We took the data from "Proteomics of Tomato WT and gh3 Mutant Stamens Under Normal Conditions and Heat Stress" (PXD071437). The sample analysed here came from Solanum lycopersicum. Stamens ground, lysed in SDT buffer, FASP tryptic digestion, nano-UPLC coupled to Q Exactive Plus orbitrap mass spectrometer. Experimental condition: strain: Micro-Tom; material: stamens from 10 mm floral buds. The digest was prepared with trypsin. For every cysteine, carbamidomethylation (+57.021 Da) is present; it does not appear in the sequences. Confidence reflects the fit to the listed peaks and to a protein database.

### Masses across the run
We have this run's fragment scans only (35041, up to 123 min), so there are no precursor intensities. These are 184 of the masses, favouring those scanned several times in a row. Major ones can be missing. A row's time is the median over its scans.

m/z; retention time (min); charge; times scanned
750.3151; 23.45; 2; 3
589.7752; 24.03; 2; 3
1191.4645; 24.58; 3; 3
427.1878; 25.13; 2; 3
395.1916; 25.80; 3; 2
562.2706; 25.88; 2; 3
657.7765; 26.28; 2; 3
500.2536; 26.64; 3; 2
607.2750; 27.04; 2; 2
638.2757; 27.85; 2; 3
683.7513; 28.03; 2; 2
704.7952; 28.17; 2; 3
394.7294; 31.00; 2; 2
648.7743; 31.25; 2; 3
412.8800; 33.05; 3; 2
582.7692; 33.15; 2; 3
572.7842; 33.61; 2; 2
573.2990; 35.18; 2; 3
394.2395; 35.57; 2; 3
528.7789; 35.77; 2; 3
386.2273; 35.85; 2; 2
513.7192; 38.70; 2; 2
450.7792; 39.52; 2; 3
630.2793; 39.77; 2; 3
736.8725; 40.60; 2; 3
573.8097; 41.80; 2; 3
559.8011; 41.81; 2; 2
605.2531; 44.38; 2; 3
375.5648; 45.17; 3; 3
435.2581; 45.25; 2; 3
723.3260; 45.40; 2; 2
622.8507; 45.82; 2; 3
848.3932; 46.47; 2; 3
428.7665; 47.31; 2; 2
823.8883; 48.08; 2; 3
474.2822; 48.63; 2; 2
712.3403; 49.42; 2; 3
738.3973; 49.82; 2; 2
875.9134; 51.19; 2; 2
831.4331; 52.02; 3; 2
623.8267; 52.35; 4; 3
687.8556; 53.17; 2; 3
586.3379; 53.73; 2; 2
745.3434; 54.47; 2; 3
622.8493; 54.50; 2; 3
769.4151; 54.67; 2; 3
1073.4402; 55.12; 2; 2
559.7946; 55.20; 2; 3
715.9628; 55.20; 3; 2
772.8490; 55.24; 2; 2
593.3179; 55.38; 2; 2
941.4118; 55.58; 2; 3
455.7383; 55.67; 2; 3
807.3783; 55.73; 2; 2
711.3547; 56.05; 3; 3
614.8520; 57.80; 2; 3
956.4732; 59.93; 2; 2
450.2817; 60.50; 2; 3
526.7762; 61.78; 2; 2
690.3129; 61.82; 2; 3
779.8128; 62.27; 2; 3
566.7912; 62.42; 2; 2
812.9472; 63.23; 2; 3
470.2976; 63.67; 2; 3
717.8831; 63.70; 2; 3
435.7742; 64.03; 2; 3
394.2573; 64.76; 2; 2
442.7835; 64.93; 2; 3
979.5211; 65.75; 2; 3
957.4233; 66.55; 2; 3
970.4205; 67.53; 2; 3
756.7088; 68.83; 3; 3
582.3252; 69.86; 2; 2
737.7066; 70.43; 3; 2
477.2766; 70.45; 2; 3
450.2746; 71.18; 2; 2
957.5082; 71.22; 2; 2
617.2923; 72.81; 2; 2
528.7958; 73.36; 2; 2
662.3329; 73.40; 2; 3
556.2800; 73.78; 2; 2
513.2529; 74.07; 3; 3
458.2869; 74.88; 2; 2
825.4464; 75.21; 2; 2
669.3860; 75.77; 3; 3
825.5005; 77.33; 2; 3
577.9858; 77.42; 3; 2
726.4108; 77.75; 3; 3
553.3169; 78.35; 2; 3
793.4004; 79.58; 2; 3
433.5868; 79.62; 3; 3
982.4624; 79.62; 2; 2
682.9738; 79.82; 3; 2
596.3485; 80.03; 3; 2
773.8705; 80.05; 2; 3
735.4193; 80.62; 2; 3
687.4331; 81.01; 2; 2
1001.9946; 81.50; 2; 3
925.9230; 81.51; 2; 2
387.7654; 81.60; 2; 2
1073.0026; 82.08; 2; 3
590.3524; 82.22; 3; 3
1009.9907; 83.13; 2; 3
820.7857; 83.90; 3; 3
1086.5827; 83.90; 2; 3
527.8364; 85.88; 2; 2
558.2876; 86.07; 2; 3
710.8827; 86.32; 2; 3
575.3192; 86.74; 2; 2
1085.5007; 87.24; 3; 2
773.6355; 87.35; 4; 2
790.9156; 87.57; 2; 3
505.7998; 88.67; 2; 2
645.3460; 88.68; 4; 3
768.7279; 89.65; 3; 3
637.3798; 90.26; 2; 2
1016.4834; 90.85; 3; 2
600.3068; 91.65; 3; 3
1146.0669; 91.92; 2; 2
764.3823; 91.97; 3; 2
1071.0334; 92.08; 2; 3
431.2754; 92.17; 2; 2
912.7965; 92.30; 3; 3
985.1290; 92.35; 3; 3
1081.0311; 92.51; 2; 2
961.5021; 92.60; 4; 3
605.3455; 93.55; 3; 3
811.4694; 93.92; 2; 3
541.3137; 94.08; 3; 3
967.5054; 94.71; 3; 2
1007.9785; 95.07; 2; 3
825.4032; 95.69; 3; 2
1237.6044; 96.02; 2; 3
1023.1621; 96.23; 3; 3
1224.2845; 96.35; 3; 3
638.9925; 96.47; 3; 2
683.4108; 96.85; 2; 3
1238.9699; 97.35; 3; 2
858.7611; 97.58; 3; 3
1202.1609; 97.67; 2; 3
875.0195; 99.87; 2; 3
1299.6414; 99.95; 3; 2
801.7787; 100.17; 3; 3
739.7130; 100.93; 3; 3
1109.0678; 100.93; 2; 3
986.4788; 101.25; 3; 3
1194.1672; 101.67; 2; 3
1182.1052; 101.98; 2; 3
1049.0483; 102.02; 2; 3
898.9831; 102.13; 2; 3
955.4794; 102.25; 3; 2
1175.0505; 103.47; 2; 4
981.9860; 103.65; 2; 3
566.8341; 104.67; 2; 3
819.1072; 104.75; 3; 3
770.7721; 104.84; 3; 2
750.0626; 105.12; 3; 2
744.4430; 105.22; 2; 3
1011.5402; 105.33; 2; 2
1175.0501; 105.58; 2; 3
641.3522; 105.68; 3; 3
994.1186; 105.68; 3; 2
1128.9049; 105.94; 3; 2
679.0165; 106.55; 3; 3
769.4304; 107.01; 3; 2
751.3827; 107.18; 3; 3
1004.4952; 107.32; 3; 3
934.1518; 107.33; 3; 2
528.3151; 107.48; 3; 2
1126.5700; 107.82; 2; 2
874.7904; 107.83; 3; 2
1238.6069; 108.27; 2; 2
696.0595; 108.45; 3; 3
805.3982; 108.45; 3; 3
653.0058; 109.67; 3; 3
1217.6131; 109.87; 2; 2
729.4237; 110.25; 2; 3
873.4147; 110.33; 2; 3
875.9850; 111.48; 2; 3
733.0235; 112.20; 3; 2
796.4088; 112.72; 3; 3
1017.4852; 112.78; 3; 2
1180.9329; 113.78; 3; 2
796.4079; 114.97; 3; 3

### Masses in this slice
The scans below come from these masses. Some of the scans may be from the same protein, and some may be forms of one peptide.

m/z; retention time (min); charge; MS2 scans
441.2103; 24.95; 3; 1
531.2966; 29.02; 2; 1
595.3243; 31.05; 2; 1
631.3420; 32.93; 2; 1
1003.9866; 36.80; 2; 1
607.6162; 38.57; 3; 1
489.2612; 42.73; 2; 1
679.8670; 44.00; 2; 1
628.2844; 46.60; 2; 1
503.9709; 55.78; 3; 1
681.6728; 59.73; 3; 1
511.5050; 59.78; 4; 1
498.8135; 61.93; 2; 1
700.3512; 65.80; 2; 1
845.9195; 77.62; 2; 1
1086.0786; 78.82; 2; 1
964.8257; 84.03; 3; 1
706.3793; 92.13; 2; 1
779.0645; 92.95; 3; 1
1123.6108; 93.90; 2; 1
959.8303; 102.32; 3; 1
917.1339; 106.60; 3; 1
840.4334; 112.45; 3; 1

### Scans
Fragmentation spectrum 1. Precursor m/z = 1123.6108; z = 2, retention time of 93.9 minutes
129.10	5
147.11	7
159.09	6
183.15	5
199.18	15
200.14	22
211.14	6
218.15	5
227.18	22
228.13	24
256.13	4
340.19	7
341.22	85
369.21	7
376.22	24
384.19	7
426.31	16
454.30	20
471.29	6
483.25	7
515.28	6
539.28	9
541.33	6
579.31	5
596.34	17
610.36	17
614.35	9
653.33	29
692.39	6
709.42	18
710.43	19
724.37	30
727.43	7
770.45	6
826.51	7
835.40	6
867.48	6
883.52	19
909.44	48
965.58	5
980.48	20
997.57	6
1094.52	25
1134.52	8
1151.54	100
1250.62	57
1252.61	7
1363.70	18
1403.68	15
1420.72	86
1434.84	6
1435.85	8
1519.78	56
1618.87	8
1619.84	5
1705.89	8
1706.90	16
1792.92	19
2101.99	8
Proposed peptide: IINISSVVGLVGNAGQANYSAAK
Estimated confidence: 0.99
Not ruled out: none found
Source protein: 3-oxoacyl-[acyl-carrier-protein] reductase (LOC101255205, A0A3Q7H1Q5)
Interpreted peaks:
129.10	5	y1-H2O
147.11	7	y1
159.09	6	?
183.15	5	?
199.18	15	a2
200.14	22	y2-H2O
211.14	6	?
218.15	5	y2
227.18	22	b2
228.13	24	int(IN)
256.13	4	?
340.19	7	?
341.22	85	b3
369.21	7	?
376.22	24	y4
384.19	7	?
426.31	16	a4
454.30	20	b4
471.29	6	?
483.25	7	?
515.28	6	?
539.28	9	y5
541.33	6	b5
579.31	5	?
596.34	17	?
610.36	17	b6-H2O
614.35	9	?
653.33	29	y6
692.39	6	?
709.42	18	b7-H2O
710.43	19	?
724.37	30	y7
727.43	7	b7
770.45	6	?
826.51	7	b8
835.40	6	y8-NH3
867.48	6	?
883.52	19	b9
909.44	48	y9
965.58	5	?
980.48	20	y10
997.57	6	?
1094.52	25	y11
1134.52	8	y12-NH3
1151.54	100	y12
1250.62	57	y13
1252.61	7	?
1363.70	18	y14
1403.68	15	y15-NH3
1420.72	86	y15
1434.84	6	?
1435.85	8	?
1519.78	56	y16
1618.87	8	y17
1619.84	5	?
1705.89	8	y18
1706.90	16	?
1792.92	19	y19
2101.99	8	?

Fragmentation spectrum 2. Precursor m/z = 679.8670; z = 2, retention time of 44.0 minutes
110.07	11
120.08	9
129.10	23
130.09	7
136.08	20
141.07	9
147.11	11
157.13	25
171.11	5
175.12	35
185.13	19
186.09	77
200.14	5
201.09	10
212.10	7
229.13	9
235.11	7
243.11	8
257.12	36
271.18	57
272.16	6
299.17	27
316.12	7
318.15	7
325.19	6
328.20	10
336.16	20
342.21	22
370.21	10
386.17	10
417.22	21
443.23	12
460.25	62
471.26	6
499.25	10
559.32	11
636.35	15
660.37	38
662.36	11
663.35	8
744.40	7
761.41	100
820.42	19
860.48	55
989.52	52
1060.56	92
Proposed peptide: GGAIAEVTTVNQAK
Estimated confidence: 0.99
Not ruled out: none found
Source protein: PdxS/SNZ N-terminal domain-containing protein (LOC101251664, A0A3Q7FUW9)
Interpreted peaks:
110.07	11	?
120.08	9	?
129.10	23	y1-H2O
130.09	7	y1-NH3
136.08	20	?
141.07	9	?
147.11	11	y1
157.13	25	int(AI-CO)
171.11	5	?
175.12	35	?
185.13	19	int(AI)
186.09	77	b3
200.14	5	y2-H2O
201.09	10	int(AE)
212.10	7	?
229.13	9	?
235.11	7	?
243.11	8	int(NQ)
257.12	36	?
271.18	57	a4
272.16	6	?
299.17	27	b4
316.12	7	?
318.15	7	?
325.19	6	?
328.20	10	y3-H2O
336.16	20	?
342.21	22	a5
370.21	10	b5
386.17	10	?
417.22	21	?
443.23	12	y4-NH3
460.25	62	y4
471.26	6	a6
499.25	10	b6
559.32	11	y5
636.35	15	?
660.37	38	y6
662.36	11	?
663.35	8	?
744.40	7	?
761.41	100	y7
820.42	19	?
860.48	55	y8
989.52	52	y9
1060.56	92	y10

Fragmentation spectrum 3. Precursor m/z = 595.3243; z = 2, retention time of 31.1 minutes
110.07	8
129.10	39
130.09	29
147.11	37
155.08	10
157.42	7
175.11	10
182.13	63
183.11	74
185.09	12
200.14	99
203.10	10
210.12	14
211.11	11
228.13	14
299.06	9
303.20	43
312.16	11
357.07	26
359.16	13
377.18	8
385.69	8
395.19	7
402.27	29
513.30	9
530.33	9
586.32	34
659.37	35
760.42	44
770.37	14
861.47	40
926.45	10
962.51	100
Proposed peptide: QVTTTEQVGVK
Estimated confidence: 0.99
Not ruled out: none found
Source protein: 3-oxoacyl-[acyl-carrier-protein] reductase (LOC101255205, A0A3Q7H1Q5)
Interpreted peaks:
110.07	8	?
129.10	39	y1-H2O
130.09	29	y1-NH3
147.11	37	y1
155.08	10	?
157.42	7	?
175.11	10	int(TT-CO)
182.13	63	?
183.11	74	?
185.09	12	int(TT-H2O)
200.14	99	a2
203.10	10	int(TT)
210.12	14	b2-H2O
211.11	11	b2-NH3
228.13	14	b2
299.06	9	?
303.20	43	y3
312.16	11	b3-NH3
357.07	26	?
359.16	13	int(TEQ)
377.18	8	?
385.69	8	?
395.19	7	?
402.27	29	y4
513.30	9	y5-NH3
530.33	9	y5
586.32	34	prec-H2O++
659.37	35	y6
760.42	44	y7
770.37	14	b7-H2O
861.47	40	y8
926.45	10	b9-H2O
962.51	100	y9

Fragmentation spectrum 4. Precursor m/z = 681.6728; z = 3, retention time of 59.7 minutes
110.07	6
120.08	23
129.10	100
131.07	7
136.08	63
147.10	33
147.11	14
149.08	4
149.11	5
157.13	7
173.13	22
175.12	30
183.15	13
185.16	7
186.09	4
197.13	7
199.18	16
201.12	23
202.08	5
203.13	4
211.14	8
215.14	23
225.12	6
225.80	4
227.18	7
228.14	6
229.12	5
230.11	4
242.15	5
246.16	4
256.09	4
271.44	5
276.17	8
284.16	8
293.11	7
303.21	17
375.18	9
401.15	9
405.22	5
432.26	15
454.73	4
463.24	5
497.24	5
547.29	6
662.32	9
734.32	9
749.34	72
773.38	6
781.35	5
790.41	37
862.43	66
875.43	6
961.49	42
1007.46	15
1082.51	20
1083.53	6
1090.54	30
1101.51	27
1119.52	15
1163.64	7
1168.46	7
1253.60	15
Proposed peptide: FKEISNAYEVLSDDEKR
Estimated confidence: 0.99
Not ruled out: none found
Source protein: Uncharacterized protein (LOC101246094, A0A3Q7EQV5)
Interpreted peaks:
110.07	6	?
120.08	23	imm. F
129.10	100	?
131.07	7	?
136.08	63	imm. Y
147.10	33	?
147.11	14	?
149.08	4	?
149.11	5	?
157.13	7	?
173.13	22	int(IS-CO)
175.12	30	y1
183.15	13	?
185.16	7	?
186.09	4	int(NA)
197.13	7	?
199.18	16	?
201.12	23	int(IS)
202.08	5	int(SN)
203.13	4	?
211.14	8	?
215.14	23	?
225.12	6	?
225.80	4	?
227.18	7	?
228.14	6	?
229.12	5	int(EV)
230.11	4	?
242.15	5	?
246.16	4	?
256.09	4	?
271.44	5	?
276.17	8	b2
284.16	8	?
293.11	7	int(YE)
303.21	17	y2
375.18	9	y6++
401.15	9	?
405.22	5	b3
432.26	15	y3
454.73	4	?
463.24	5	?
497.24	5	?
547.29	6	y4
662.32	9	y5
734.32	9	?
749.34	72	y6
773.38	6	b7-NH3
781.35	5	?
790.41	37	b7
862.43	66	y7
875.43	6	?
961.49	42	y8
1007.46	15	?
1082.51	20	b9
1083.53	6	?
1090.54	30	y9
1101.51	27	?
1119.52	15	?
1163.64	7	?
1168.46	7	?
1253.60	15	y10

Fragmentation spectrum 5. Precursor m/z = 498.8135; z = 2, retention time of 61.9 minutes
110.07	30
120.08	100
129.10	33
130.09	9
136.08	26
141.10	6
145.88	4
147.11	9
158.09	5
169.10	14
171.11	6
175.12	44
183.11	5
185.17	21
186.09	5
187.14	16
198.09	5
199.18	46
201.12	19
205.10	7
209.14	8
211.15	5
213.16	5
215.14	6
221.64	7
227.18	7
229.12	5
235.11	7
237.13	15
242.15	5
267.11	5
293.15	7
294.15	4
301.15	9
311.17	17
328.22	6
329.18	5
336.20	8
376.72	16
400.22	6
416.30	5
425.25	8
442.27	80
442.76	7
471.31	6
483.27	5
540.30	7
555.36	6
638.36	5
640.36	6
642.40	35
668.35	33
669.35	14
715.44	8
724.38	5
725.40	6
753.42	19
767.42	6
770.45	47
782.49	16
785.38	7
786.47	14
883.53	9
Proposed peptide: LLQSIPLGR
Estimated confidence: 0.99
Not ruled out: none found
Source protein: 3-oxoacyl-[acyl-carrier-protein] reductase (LOC101255205, A0A3Q7H1Q5)
Interpreted peaks:
110.07	30	?
120.08	100	?
129.10	33	?
130.09	9	?
136.08	26	?
141.10	6	?
145.88	4	?
147.11	9	?
158.09	5	y1-NH3
169.10	14	?
171.11	6	?
175.12	44	y1
183.11	5	?
185.17	21	?
186.09	5	?
187.14	16	?
198.09	5	?
199.18	46	a2
201.12	19	?
205.10	7	?
209.14	8	?
211.15	5	?
213.16	5	?
215.14	6	?
221.64	7	y4++
227.18	7	b2
229.12	5	?
235.11	7	?
237.13	15	?
242.15	5	?
267.11	5	?
293.15	7	?
294.15	4	?
301.15	9	?
311.17	17	int(LQS-H2O)
328.22	6	?
329.18	5	int(LQS)
336.20	8	?
376.72	16	y7-H2O++
400.22	6	?
416.30	5	?
425.25	8	y4-NH3
442.27	80	?
442.76	7	?
471.31	6	?
483.27	5	?
540.30	7	?
555.36	6	y5
638.36	5	?
640.36	6	?
642.40	35	y6
668.35	33	?
669.35	14	?
715.44	8	?
724.38	5	?
725.40	6	?
753.42	19	y7-NH3
767.42	6	?
770.45	47	y7
782.49	16	?
785.38	7	?
786.47	14	?
883.53	9	y8

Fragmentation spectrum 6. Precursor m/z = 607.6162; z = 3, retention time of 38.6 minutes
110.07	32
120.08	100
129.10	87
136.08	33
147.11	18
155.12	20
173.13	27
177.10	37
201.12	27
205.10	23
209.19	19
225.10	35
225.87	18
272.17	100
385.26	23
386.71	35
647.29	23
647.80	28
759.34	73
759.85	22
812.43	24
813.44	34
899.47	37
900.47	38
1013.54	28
Proposed peptide: GFVSHSGFDDTGGREPR
Estimated confidence: 0.90
Not ruled out: none found
Source protein: RING-type domain-containing protein (LOC101249008, A0A3Q7I2E5)
Interpreted peaks:
110.07	32	imm. H
120.08	100	imm. F
129.10	87	?
136.08	33	?
147.11	18	?
155.12	20	?
173.13	27	?
177.10	37	a2
201.12	27	?
205.10	23	b2
209.19	19	?
225.10	35	int(SH)
225.87	18	?
272.17	100	y2
385.26	23	?
386.71	35	y7++
647.29	23	y12++
647.80	28	y12++ 13C
759.34	73	y14++
759.85	22	?
812.43	24	?
813.44	34	?
899.47	37	?
900.47	38	?
1013.54	28	?

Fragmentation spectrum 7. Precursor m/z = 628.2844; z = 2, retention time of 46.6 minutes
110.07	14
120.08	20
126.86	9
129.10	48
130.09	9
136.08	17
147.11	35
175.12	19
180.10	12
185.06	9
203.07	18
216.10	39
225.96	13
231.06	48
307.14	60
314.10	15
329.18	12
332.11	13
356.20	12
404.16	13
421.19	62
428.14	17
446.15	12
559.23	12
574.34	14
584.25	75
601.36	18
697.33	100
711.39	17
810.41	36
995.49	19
Proposed peptide: DDTNILYNCK
Estimated confidence: 0.99
Not ruled out: none found
Source protein: Uncharacterized protein (LOC101246094, A0A3Q7EQV5)
Interpreted peaks:
110.07	14	?
120.08	20	?
126.86	9	?
129.10	48	y1-H2O
130.09	9	y1-NH3
136.08	17	imm. Y
147.11	35	y1
175.12	19	?
180.10	12	?
185.06	9	?
203.07	18	a2
216.10	39	int(TN)
225.96	13	?
231.06	48	b2
307.14	60	y2
314.10	15	b3-H2O
329.18	12	int(TNI)
332.11	13	b3
356.20	12	?
404.16	13	y3-NH3
421.19	62	y3
428.14	17	b4-H2O
446.15	12	b4
559.23	12	b5
574.34	14	?
584.25	75	y4
601.36	18	?
697.33	100	y5
711.39	17	?
810.41	36	y6
995.49	19	?

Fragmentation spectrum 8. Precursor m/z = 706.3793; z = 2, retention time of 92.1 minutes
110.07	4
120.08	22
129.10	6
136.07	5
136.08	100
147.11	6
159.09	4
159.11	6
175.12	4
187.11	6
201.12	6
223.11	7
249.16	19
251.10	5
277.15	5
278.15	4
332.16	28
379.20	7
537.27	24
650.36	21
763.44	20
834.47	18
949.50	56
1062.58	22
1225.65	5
Proposed peptide: VSYIDAILGTTMK
Estimated confidence: 0.99
Not ruled out: none found
Source protein: Uncharacterized protein (LOC101246094, A0A3Q7EQV5)
Interpreted peaks:
110.07	4	?
120.08	22	?
129.10	6	y1-H2O
136.07	5	?
136.08	100	imm. Y
147.11	6	y1
159.09	4	?
159.11	6	a2
175.12	4	?
187.11	6	b2
201.12	6	?
223.11	7	int(SY-CO)
249.16	19	int(YI-CO)
251.10	5	int(SY)
277.15	5	int(YI)
278.15	4	y2
332.16	28	b3-H2O
379.20	7	y3
537.27	24	y5
650.36	21	y6
763.44	20	y7
834.47	18	y8
949.50	56	y9
1062.58	22	y10
1225.65	5	y11

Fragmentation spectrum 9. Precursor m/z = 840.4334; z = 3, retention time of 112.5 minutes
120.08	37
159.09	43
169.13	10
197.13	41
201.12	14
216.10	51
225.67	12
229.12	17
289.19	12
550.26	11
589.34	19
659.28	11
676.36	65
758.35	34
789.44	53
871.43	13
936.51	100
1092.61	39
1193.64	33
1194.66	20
Proposed peptide: SQWQEVIDLNLTGVFLSTQAAAK
Estimated confidence: 0.90
Not ruled out: none found
Source protein: 3-oxoacyl-[acyl-carrier-protein] reductase (LOC101255205, A0A3Q7H1Q5)
Interpreted peaks:
120.08	37	imm. F
159.09	43	imm. W
169.13	10	?
197.13	41	?
201.12	14	y2-NH3
216.10	51	b2
225.67	12	?
229.12	17	int(EV)
289.19	12	y3
550.26	11	?
589.34	19	y6
659.28	11	b5
676.36	65	y7
758.35	34	b6
789.44	53	y8
871.43	13	b7
936.51	100	y9
1092.61	39	y11
1193.64	33	y12
1194.66	20	?

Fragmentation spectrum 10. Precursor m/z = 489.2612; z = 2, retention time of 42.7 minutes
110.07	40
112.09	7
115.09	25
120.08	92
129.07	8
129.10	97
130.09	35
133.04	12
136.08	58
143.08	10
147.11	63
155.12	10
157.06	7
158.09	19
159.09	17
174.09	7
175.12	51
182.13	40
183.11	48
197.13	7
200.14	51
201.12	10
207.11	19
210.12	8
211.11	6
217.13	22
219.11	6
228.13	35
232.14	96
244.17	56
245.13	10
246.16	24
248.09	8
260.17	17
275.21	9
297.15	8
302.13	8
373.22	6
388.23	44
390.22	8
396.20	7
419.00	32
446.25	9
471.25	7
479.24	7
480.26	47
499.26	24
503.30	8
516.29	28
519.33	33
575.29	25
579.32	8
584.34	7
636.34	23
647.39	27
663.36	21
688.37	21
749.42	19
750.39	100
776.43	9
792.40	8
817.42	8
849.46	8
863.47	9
Proposed peptide: QVSFQGVGR
Estimated confidence: 0.99
Not ruled out: none found
Source protein: UBX domain-containing protein (LOC101244442, A0A3Q7F7H4)
Interpreted peaks:
110.07	40	?
112.09	7	imm. R-NH3
115.09	25	?
120.08	92	imm. F
129.07	8	?
129.10	97	?
130.09	35	?
133.04	12	?
136.08	58	?
143.08	10	?
147.11	63	?
155.12	10	?
157.06	7	?
158.09	19	y1-NH3
159.09	17	?
174.09	7	?
175.12	51	y1
182.13	40	?
183.11	48	?
197.13	7	?
200.14	51	a2
201.12	10	?
207.11	19	?
210.12	8	b2-H2O
211.11	6	b2-NH3
217.13	22	?
219.11	6	?
228.13	35	b2
232.14	96	y2
244.17	56	?
245.13	10	?
246.16	24	?
248.09	8	?
260.17	17	?
275.21	9	?
297.15	8	b3-H2O
302.13	8	?
373.22	6	?
388.23	44	y4
390.22	8	?
396.20	7	?
419.00	32	?
446.25	9	?
471.25	7	?
479.24	7	?
480.26	47	prec-H2O++
499.26	24	y5-NH3
503.30	8	?
516.29	28	y5
519.33	33	?
575.29	25	?
579.32	8	?
584.34	7	?
636.34	23	?
647.39	27	?
663.36	21	y6
688.37	21	?
749.42	19	?
750.39	100	y7
776.43	9	?
792.40	8	?
817.42	8	?
849.46	8	y8
863.47	9	?

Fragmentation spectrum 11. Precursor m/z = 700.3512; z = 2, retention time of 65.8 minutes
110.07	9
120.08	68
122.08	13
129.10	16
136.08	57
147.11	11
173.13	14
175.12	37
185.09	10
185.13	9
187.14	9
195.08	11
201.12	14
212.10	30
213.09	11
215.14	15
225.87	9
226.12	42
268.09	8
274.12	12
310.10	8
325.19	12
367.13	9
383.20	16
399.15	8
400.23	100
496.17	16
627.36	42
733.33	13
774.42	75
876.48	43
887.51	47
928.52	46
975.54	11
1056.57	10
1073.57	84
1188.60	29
Proposed peptide: NPDGELFNIPQR
Estimated confidence: 0.99
Not ruled out: none found
Source protein: RING-type domain-containing protein (LOC101249008, A0A3Q7I2E5)
Interpreted peaks:
110.07	9	?
120.08	68	imm. F
122.08	13	?
129.10	16	?
136.08	57	?
147.11	11	?
173.13	14	?
175.12	37	y1
185.09	10	int(PD-CO)
185.13	9	?
187.14	9	?
195.08	11	b2-NH3
201.12	14	?
212.10	30	b2
213.09	11	int(PD)
215.14	15	?
225.87	9	?
226.12	42	int(PQ)
268.09	8	?
274.12	12	?
310.10	8	b3-NH3
325.19	12	int(NIP)
367.13	9	b4-NH3
383.20	16	y3-NH3
399.15	8	int(PDGE)
400.23	100	y3
496.17	16	b5-NH3
627.36	42	y5
733.33	13	?
774.42	75	y6
876.48	43	?
887.51	47	y7
928.52	46	?
975.54	11	?
1056.57	10	?
1073.57	84	y9
1188.60	29	y10

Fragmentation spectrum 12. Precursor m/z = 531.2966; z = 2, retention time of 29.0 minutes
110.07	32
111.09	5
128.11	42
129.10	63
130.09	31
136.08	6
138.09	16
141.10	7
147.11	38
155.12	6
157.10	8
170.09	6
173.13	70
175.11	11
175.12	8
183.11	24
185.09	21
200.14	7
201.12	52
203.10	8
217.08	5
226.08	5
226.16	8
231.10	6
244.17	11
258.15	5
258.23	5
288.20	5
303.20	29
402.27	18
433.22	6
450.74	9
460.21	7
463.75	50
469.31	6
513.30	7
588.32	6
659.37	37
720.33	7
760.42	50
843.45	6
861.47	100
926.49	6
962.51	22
Compared with scan 3, this peptide measures about 128.06 Da lighter. The peaks in common include that scan's y1, y3, y4, y6, y7, y8 and y9.
Proposed peptide: VTTTEQVGVK
Estimated confidence: 0.99
Not ruled out: none found
Source protein: 3-oxoacyl-[acyl-carrier-protein] reductase (LOC101255205, A0A3Q7H1Q5)
Interpreted peaks:
110.07	32	?
111.09	5	?
128.11	42	?
129.10	63	y1-H2O
130.09	31	y1-NH3
136.08	6	?
138.09	16	?
141.10	7	?
147.11	38	y1
155.12	6	?
157.10	8	int(VG)
170.09	6	?
173.13	70	a2
175.11	11	int(TT-CO)
175.12	8	?
183.11	24	b2-H2O
185.09	21	int(TT-H2O)
200.14	7	?
201.12	52	b2
203.10	8	int(TT)
217.08	5	?
226.08	5	?
226.16	8	?
231.10	6	int(TE)
244.17	11	?
258.15	5	?
258.23	5	?
288.20	5	?
303.20	29	y3
402.27	18	y4
433.22	6	?
450.74	9	?
460.21	7	?
463.75	50	?
469.31	6	?
513.30	7	y5-NH3
588.32	6	?
659.37	37	y6
720.33	7	?
760.42	50	y7
843.45	6	y8-H2O
861.47	100	y8
926.49	6	?
962.51	22	y9

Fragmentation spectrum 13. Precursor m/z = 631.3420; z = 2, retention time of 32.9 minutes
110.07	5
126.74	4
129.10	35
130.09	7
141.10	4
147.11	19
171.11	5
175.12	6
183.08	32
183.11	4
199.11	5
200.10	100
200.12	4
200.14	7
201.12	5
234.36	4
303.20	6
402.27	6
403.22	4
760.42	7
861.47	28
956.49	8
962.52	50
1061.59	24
Proposed peptide: AQVTTTEQVGVK at M+1
Estimated confidence: 0.99
Not ruled out: none found
Source protein: 3-oxoacyl-[acyl-carrier-protein] reductase (LOC101255205, A0A3Q7H1Q5)
Interpreted peaks:
110.07	5	?
126.74	4	?
129.10	35	y1-H2O
130.09	7	y1-NH3
141.10	4	?
147.11	19	y1
171.11	5	?
175.12	6	?
183.08	32	b2-NH3
183.11	4	int(VT-H2O)
199.11	5	?
200.10	100	b2
200.12	4	?
200.14	7	?
201.12	5	int(VT)
234.36	4	?
303.20	6	y3
402.27	6	y4
403.22	4	int(VTTT)
760.42	7	y7
861.47	28	y8
956.49	8	?
962.52	50	y9
1061.59	24	y10

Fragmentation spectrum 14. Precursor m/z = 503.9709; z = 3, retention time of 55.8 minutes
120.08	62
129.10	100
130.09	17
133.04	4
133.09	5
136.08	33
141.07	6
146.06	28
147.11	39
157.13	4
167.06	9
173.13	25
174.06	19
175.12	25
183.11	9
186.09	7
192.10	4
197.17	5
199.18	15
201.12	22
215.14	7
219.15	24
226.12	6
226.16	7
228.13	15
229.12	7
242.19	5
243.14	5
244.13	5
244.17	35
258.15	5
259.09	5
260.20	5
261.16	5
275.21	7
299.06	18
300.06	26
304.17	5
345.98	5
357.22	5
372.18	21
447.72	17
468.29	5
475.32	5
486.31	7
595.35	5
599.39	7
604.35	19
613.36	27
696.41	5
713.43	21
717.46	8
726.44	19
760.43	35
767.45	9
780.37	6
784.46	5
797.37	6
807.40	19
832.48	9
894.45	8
Proposed peptide: KLIEELANLNKPK
Estimated confidence: 0.99
Not ruled out: none found
Source protein: Uncharacterized protein (LOC101246094, A0A3Q7EQV5)
Interpreted peaks:
120.08	62	?
129.10	100	y1-H2O
130.09	17	y1-NH3
133.04	4	?
133.09	5	?
136.08	33	?
141.07	6	?
146.06	28	?
147.11	39	y1
157.13	4	?
167.06	9	?
173.13	25	?
174.06	19	?
175.12	25	?
183.11	9	?
186.09	7	?
192.10	4	?
197.17	5	?
199.18	15	?
201.12	22	?
215.14	7	?
219.15	24	?
226.12	6	?
226.16	7	y2-H2O
228.13	15	?
229.12	7	?
242.19	5	b2
243.14	5	?
244.13	5	?
244.17	35	y2
258.15	5	?
259.09	5	?
260.20	5	?
261.16	5	?
275.21	7	?
299.06	18	?
300.06	26	?
304.17	5	?
345.98	5	?
357.22	5	y6++
372.18	21	int(IEE)
447.72	17	?
468.29	5	y4-H2O
475.32	5	?
486.31	7	y4
595.35	5	b5-H2O
599.39	7	y5
604.35	19	?
613.36	27	b5
696.41	5	y6-NH3
713.43	21	y6
717.46	8	?
726.44	19	b6
760.43	35	?
767.45	9	y7-NH3
780.37	6	?
784.46	5	y7
797.37	6	?
807.40	19	?
832.48	9	?
894.45	8	?

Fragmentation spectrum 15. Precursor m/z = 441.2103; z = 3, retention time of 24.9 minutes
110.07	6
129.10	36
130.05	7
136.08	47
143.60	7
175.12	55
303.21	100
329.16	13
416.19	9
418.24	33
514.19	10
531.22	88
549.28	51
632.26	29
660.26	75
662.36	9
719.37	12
Proposed peptide: RGDSDELMDKR
Estimated confidence: 0.99
Not ruled out: none found
Source protein: RING-type domain-containing protein (LOC101249008, A0A3Q7I2E5)
Interpreted peaks:
110.07	6	?
129.10	36	?
130.05	7	?
136.08	47	?
143.60	7	y2-NH3++
175.12	55	y1
303.21	100	y2
329.16	13	b3
416.19	9	b4
418.24	33	y3
514.19	10	b5-NH3
531.22	88	b5
549.28	51	y4
632.26	29	a6
660.26	75	b6
662.36	9	y5
719.37	12	?

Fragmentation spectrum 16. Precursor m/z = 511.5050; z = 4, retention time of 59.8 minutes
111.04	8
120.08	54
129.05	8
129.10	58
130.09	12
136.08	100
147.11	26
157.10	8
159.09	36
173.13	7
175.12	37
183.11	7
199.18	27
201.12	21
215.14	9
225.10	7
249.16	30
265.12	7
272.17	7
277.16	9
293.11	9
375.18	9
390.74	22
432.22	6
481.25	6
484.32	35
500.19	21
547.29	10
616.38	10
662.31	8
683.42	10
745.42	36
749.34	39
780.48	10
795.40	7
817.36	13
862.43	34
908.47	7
The same neutral mass as scan 4, in a different charge state and at about the same time. Shared peaks include scan 4's y1, y4, y5, y6, y6++ and y7.
Proposed peptide: FKEISNAYEVLSDDEKR
Estimated confidence: 0.90
Not ruled out: none found
Source protein: Uncharacterized protein (LOC101246094, A0A3Q7EQV5)
Interpreted peaks:
111.04	8	?
120.08	54	imm. F
129.05	8	?
129.10	58	?
130.09	12	?
136.08	100	imm. Y
147.11	26	?
157.10	8	?
159.09	36	?
173.13	7	?
175.12	37	y1
183.11	7	?
199.18	27	?
201.12	21	?
215.14	9	?
225.10	7	?
249.16	30	?
265.12	7	?
272.17	7	?
277.16	9	?
293.11	9	?
375.18	9	y6++
390.74	22	?
432.22	6	?
481.25	6	y8++
484.32	35	?
500.19	21	?
547.29	10	y4
616.38	10	?
662.31	8	y5
683.42	10	?
745.42	36	?
749.34	39	y6
780.48	10	?
795.40	7	?
817.36	13	?
862.43	34	y7
908.47	7	?

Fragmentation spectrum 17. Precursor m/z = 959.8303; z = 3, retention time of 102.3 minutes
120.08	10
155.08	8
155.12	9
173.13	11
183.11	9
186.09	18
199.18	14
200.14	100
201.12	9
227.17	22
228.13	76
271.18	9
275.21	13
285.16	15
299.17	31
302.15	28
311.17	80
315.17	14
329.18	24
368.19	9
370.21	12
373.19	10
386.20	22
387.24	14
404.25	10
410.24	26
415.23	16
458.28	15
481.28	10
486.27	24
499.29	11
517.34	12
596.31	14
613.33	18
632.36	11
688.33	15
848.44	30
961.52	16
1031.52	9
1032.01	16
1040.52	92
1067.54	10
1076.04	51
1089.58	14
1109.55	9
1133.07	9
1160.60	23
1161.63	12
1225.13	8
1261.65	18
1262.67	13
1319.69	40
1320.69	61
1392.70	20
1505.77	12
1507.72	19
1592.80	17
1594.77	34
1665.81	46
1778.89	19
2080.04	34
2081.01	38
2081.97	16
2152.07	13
Proposed peptide: NITVNAIAPGFIASDMTAQLSEDIEKK at M+1
Estimated confidence: 0.98
Not ruled out: none found
Source protein: 3-oxoacyl-[acyl-carrier-protein] reductase (LOC101255205, A0A3Q7H1Q5)
Interpreted peaks:
120.08	10	imm. F
155.08	8	int(PG)
155.12	9	?
173.13	11	int(TV-CO)
183.11	9	int(TV-H2O)
186.09	18	int(NA)
199.18	14	?
200.14	100	a2
201.12	9	int(TV)
227.17	22	?
228.13	76	b2
271.18	9	?
275.21	13	y2
285.16	15	int(VNA)
299.17	31	int(NAI)
302.15	28	int(PGF)
311.17	80	b3-H2O
315.17	14	int(TVN)
329.18	24	b3
368.19	9	?
370.21	12	int(NAIA)
373.19	10	int(APGF)
386.20	22	?
387.24	14	?
404.25	10	y3
410.24	26	b4-H2O
415.23	16	int(PGFI)
458.28	15	?
481.28	10	?
486.27	24	int(PGFIA)
499.29	11	?
517.34	12	y4
596.31	14	b6-NH3
613.33	18	b6
632.36	11	y5
688.33	15	?
848.44	30	y7
961.52	16	y8
1031.52	9	y19-H2O++
1032.01	16	y19-NH3++
1040.52	92	y19++
1067.54	10	y20-NH3++
1076.04	51	y20++
1089.58	14	y9
1109.55	9	?
1133.07	9	?
1160.60	23	y10
1161.63	12	?
1225.13	8	y23++
1261.65	18	y11
1262.67	13	?
1319.69	40	?
1320.69	61	?
1392.70	20	y12
1505.77	12	?
1507.72	19	y13
1592.80	17	?
1594.77	34	y14
1665.81	46	y15
1778.89	19	y16
2080.04	34	y19
2081.01	38	?
2081.97	16	?
2152.07	13	?

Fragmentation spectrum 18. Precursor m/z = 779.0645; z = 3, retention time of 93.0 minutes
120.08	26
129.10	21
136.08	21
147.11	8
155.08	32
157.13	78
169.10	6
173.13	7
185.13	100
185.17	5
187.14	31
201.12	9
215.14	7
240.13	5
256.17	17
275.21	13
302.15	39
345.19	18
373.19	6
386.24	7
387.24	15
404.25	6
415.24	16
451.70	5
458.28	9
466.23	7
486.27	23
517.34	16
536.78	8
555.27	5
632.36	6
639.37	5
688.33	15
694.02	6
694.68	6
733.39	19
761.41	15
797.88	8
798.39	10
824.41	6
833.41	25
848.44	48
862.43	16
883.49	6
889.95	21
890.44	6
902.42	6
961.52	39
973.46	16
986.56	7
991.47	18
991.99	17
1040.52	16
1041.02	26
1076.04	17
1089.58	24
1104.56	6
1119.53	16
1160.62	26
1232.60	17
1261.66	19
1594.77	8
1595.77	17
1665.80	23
Proposed peptide: AIAPGFIASDMTAQLSEDIEKK
Estimated confidence: 0.99
Not ruled out: none found
Source protein: 3-oxoacyl-[acyl-carrier-protein] reductase (LOC101255205, A0A3Q7H1Q5)
Interpreted peaks:
120.08	26	imm. F
129.10	21	y1-H2O
136.08	21	?
147.11	8	y1
155.08	32	int(PG)
157.13	78	a2
169.10	6	int(AP)
173.13	7	int(LS-CO)
185.13	100	b2
185.17	5	?
187.14	31	?
201.12	9	int(LS)
215.14	7	?
240.13	5	?
256.17	17	b3
275.21	13	y2
302.15	39	int(PGF)
345.19	18	?
373.19	6	int(APGF)
386.24	7	y3-H2O
387.24	15	?
404.25	6	y3
415.24	16	int(PGFI)
451.70	5	?
458.28	9	?
466.23	7	?
486.27	23	int(PGFIA)
517.34	16	y4
536.78	8	y9-NH3++
555.27	5	?
632.36	6	y5
639.37	5	?
688.33	15	y12-NH3++
694.02	6	y19+++
694.68	6	?
733.39	19	?
761.41	15	y6
797.88	8	y14++
798.39	10	y14++ 13C
824.41	6	y15-H2O++
833.41	25	y15++
848.44	48	y7
862.43	16	?
883.49	6	?
889.95	21	y16++
890.44	6	?
902.42	6	?
961.52	39	y8
973.46	16	?
986.56	7	?
991.47	18	?
991.99	17	y18++
1040.52	16	y19++
1041.02	26	y19++ 13C
1076.04	17	y20++
1089.58	24	y9
1104.56	6	?
1119.53	16	?
1160.62	26	y10
1232.60	17	?
1261.66	19	y11
1594.77	8	y14
1595.77	17	?
1665.80	23	y15

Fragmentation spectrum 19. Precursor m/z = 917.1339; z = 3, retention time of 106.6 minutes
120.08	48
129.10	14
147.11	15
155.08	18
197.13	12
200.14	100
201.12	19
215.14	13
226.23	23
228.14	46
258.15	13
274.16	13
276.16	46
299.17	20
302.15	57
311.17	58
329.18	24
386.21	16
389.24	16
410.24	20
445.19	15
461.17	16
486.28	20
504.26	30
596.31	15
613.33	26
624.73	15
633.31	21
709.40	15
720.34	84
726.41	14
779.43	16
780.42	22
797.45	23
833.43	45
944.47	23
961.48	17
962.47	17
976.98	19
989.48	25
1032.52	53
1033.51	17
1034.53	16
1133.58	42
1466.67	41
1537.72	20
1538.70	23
Proposed peptide: NITVNAIAPGFIASDMTAQLSEDIEK at M+1
Estimated confidence: 0.99
Not ruled out: none found
Source protein: 3-oxoacyl-[acyl-carrier-protein] reductase (LOC101255205, A0A3Q7H1Q5)
Interpreted peaks:
120.08	48	imm. F
129.10	14	y1-H2O
147.11	15	y1
155.08	18	int(PG)
197.13	12	?
200.14	100	a2
201.12	19	int(TV)
215.14	13	?
226.23	23	?
228.14	46	b2
258.15	13	y2-H2O
274.16	13	?
276.16	46	y2
299.17	20	int(NAI)
302.15	57	int(PGF)
311.17	58	b3-H2O
329.18	24	b3
386.21	16	int(TVNA)
389.24	16	y3
410.24	20	b4-H2O
445.19	15	int(LSED)
461.17	16	?
486.28	20	?
504.26	30	y4
596.31	15	b6-NH3
613.33	26	b6
624.73	15	?
633.31	21	y5
709.40	15	b7-NH3
720.34	84	y6
726.41	14	b7
779.43	16	b8-H2O
780.42	22	b8-NH3
797.45	23	b8
833.43	45	y7
944.47	23	y8-NH3
961.48	17	y8
962.47	17	?
976.98	19	?
989.48	25	?
1032.52	53	y9
1033.51	17	?
1034.53	16	?
1133.58	42	y10
1466.67	41	y13
1537.72	20	y14
1538.70	23	?

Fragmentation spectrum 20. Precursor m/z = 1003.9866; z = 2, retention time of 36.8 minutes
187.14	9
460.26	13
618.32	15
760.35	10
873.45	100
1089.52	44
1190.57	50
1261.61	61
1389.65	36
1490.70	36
Proposed peptide: TLGSSATQATSEPSASAPTSR
Estimated confidence: 0.90
Not ruled out: none found
Source protein: UBX domain-containing protein (LOC101244442, A0A3Q7F7H4)
Interpreted peaks:
187.14	9	a2
460.26	13	y4
618.32	15	b7
760.35	10	?
873.45	100	y9
1089.52	44	y11
1190.57	50	y12
1261.61	61	y13
1389.65	36	b15
1490.70	36	y15

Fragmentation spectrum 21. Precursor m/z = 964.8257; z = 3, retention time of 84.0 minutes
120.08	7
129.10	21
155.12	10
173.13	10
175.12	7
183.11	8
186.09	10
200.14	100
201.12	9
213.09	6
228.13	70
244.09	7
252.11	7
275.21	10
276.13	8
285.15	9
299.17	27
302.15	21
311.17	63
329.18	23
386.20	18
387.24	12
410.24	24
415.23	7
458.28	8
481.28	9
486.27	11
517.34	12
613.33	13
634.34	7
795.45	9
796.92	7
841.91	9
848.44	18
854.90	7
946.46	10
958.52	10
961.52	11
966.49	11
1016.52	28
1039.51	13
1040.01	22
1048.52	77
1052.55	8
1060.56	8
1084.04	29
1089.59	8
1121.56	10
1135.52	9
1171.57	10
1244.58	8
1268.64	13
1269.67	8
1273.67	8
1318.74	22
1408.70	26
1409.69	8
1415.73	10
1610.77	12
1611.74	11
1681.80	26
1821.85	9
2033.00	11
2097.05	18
Against scan 18, this peptide measures about 557.28 Da heavier. The peaks in common include scan 18's y2, y4, y7, y8 and y9.
Proposed peptide: NITVNAIAPGFIASDM[Oxidation]TAQLSEDIEKK
Estimated confidence: 0.99
Not ruled out: none found
Source protein: 3-oxoacyl-[acyl-carrier-protein] reductase (LOC101255205, A0A3Q7H1Q5)
Interpreted peaks:
120.08	7	imm. F
129.10	21	y1-H2O
155.12	10	?
173.13	10	int(TV-CO)
175.12	7	?
183.11	8	int(TV-H2O)
186.09	10	int(NA)
200.14	100	a2
201.12	9	int(TV)
213.09	6	?
228.13	70	b2
244.09	7	?
252.11	7	?
275.21	10	y2
276.13	8	?
285.15	9	int(VNA)
299.17	27	int(NAI)
302.15	21	int(PGF)
311.17	63	b3-H2O
329.18	23	b3
386.20	18	int(TVNA)
387.24	12	?
410.24	24	b4-H2O
415.23	7	?
458.28	8	?
481.28	9	?
486.27	11	int(PGFIA)
517.34	12	y4
613.33	13	b6
634.34	7	?
795.45	9	?
796.92	7	?
841.91	9	?
848.44	18	y7
854.90	7	?
946.46	10	?
958.52	10	?
961.52	11	y8
966.49	11	?
1016.52	28	y19-CH4SO++
1039.51	13	y19-H2O++
1040.01	22	y19-NH3++
1048.52	77	y19++
1052.55	8	?
1060.56	8	?
1084.04	29	y20++
1089.59	8	y9
1121.56	10	?
1135.52	9	?
1171.57	10	?
1244.58	8	?
1268.64	13	?
1269.67	8	?
1273.67	8	?
1318.74	22	?
1408.70	26	y12
1409.69	8	?
1415.73	10	?
1610.77	12	y14
1611.74	11	?
1681.80	26	y15
1821.85	9	?
2033.00	11	?
2097.05	18	?

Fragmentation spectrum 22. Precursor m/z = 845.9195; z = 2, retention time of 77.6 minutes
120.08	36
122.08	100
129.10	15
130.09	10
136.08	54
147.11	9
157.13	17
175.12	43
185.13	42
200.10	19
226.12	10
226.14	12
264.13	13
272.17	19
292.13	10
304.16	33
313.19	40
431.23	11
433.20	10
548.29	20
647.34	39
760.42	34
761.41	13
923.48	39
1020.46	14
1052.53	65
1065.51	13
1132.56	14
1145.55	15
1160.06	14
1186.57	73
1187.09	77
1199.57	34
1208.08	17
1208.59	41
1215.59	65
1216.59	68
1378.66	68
Proposed peptide: LAQYYEYLTLEER
Estimated confidence: 0.99
Not ruled out: none found
Source protein: AP complex subunit sigma (LOC101264931, A0A3Q7GKX1)
Interpreted peaks:
120.08	36	?
122.08	100	?
129.10	15	?
130.09	10	?
136.08	54	imm. Y
147.11	9	?
157.13	17	a2
175.12	43	y1
185.13	42	b2
200.10	19	int(AQ)
226.12	10	?
226.14	12	?
264.13	13	int(QY-CO)
272.17	19	?
292.13	10	int(QY)
304.16	33	y2
313.19	40	b3
431.23	11	?
433.20	10	y3
548.29	20	?
647.34	39	y5
760.42	34	y6
761.41	13	?
923.48	39	y7
1020.46	14	?
1052.53	65	y8
1065.51	13	?
1132.56	14	?
1145.55	15	b9
1160.06	14	?
1186.57	73	?
1187.09	77	?
1199.57	34	?
1208.08	17	?
1208.59	41	?
1215.59	65	y9
1216.59	68	y9 13C
1378.66	68	y10

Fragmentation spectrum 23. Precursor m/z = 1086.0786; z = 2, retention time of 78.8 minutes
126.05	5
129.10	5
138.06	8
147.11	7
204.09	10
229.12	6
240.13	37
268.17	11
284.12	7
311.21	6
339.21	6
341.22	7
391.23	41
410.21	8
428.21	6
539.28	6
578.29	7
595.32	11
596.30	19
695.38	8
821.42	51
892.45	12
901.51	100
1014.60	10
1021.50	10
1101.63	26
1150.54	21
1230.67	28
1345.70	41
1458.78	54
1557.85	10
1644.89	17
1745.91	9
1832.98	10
Proposed peptide: VPAASTSVLDESLPSTSLQIR
Estimated confidence: 0.99
Not ruled out: none found
Source protein: UBX domain-containing protein (LOC101244442, A0A3Q7F7H4)
Interpreted peaks:
126.05	5	?
129.10	5	?
138.06	8	?
147.11	7	?
204.09	10	?
229.12	6	int(LD)
240.13	37	int(PAA)
268.17	11	b3
284.12	7	?
311.21	6	a4
339.21	6	b4
341.22	7	?
391.23	41	?
410.21	8	?
428.21	6	int(PAAST)
539.28	6	?
578.29	7	?
595.32	11	?
596.30	19	b7-H2O
695.38	8	b8-H2O
821.42	51	?
892.45	12	?
901.51	100	y8
1014.60	10	y9
1021.50	10	?
1101.63	26	y10
1150.54	21	?
1230.67	28	y11
1345.70	41	y12
1458.78	54	y13
1557.85	10	y14
1644.89	17	y15
1745.91	9	y16
1832.98	10	y17

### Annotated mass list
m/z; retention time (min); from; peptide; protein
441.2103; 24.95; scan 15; RGDSDELMDKR; RING-type domain-containing protein (A0A3Q7I2E5)
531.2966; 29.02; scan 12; VTTTEQVGVK; 3-oxoacyl-[acyl-carrier-protein] reductase (A0A3Q7H1Q5)
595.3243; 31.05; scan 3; QVTTTEQVGVK; 3-oxoacyl-[acyl-carrier-protein] reductase (A0A3Q7H1Q5)
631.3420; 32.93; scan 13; AQVTTTEQVGVK at M+1; 3-oxoacyl-[acyl-carrier-protein] reductase (A0A3Q7H1Q5)
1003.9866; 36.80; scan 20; TLGSSATQATSEPSASAPTSR; UBX domain-containing protein (A0A3Q7F7H4)
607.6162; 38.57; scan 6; GFVSHSGFDDTGGREPR; RING-type domain-containing protein (A0A3Q7I2E5)
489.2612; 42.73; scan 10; QVSFQGVGR; UBX domain-containing protein (A0A3Q7F7H4)
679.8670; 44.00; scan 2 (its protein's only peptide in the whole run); GGAIAEVTTVNQAK; PdxS/SNZ N-terminal domain-containing protein (A0A3Q7FUW9) (rests on one peptide)
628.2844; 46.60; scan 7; DDTNILYNCK; Uncharacterized protein (A0A3Q7EQV5)
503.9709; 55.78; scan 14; KLIEELANLNKPK; Uncharacterized protein (A0A3Q7EQV5)
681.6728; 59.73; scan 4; FKEISNAYEVLSDDEKR; Uncharacterized protein (A0A3Q7EQV5)
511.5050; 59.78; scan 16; FKEISNAYEVLSDDEKR; Uncharacterized protein (A0A3Q7EQV5)
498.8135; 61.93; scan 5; LLQSIPLGR; 3-oxoacyl-[acyl-carrier-protein] reductase (A0A3Q7H1Q5)
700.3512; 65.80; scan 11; NPDGELFNIPQR; RING-type domain-containing protein (A0A3Q7I2E5)
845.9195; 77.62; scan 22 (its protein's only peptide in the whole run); LAQYYEYLTLEER; AP complex subunit sigma (A0A3Q7GKX1) (rests on one peptide)
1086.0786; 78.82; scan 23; VPAASTSVLDESLPSTSLQIR; UBX domain-containing protein (A0A3Q7F7H4)
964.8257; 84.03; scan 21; NITVNAIAPGFIASDM[Oxidation]TAQLSEDIEKK; 3-oxoacyl-[acyl-carrier-protein] reductase (A0A3Q7H1Q5)
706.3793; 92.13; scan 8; VSYIDAILGTTMK; Uncharacterized protein (A0A3Q7EQV5)
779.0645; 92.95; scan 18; AIAPGFIASDMTAQLSEDIEKK; 3-oxoacyl-[acyl-carrier-protein] reductase (A0A3Q7H1Q5)
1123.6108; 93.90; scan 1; IINISSVVGLVGNAGQANYSAAK; 3-oxoacyl-[acyl-carrier-protein] reductase (A0A3Q7H1Q5)
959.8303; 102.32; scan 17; NITVNAIAPGFIASDMTAQLSEDIEKK at M+1; 3-oxoacyl-[acyl-carrier-protein] reductase (A0A3Q7H1Q5)
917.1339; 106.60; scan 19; NITVNAIAPGFIASDMTAQLSEDIEK at M+1; 3-oxoacyl-[acyl-carrier-protein] reductase (A0A3Q7H1Q5)
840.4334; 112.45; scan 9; SQWQEVIDLNLTGVFLSTQAAAK; 3-oxoacyl-[acyl-carrier-protein] reductase (A0A3Q7H1Q5)

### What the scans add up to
- Scans 1, 3, 5, 9, 12, 13, 17, 18, 19 and 21: 9 peptides of 3-oxoacyl-[acyl-carrier-protein] reductase (LOC101255205, A0A3Q7H1Q5). These scans cover residues 60-71, 178-200, 210-232 and 250-285 of its 321 residues.
- Scans 4, 7, 8, 14 and 16: 4 peptides of Uncharacterized protein (LOC101246094, A0A3Q7EQV5). These scans cover residues 125-141, 345-367 and 426-438 of its 445 residues.
- Scans 6, 11 and 15: 3 peptides of RING-type domain-containing protein (LOC101249008, A0A3Q7I2E5). These scans cover residues 729-739 and 1086-1114 of its 1353 residues.
- Scans 10, 20 and 23: 3 peptides of UBX domain-containing protein (LOC101244442, A0A3Q7F7H4). These scans cover residues 186-236 of its 304 residues.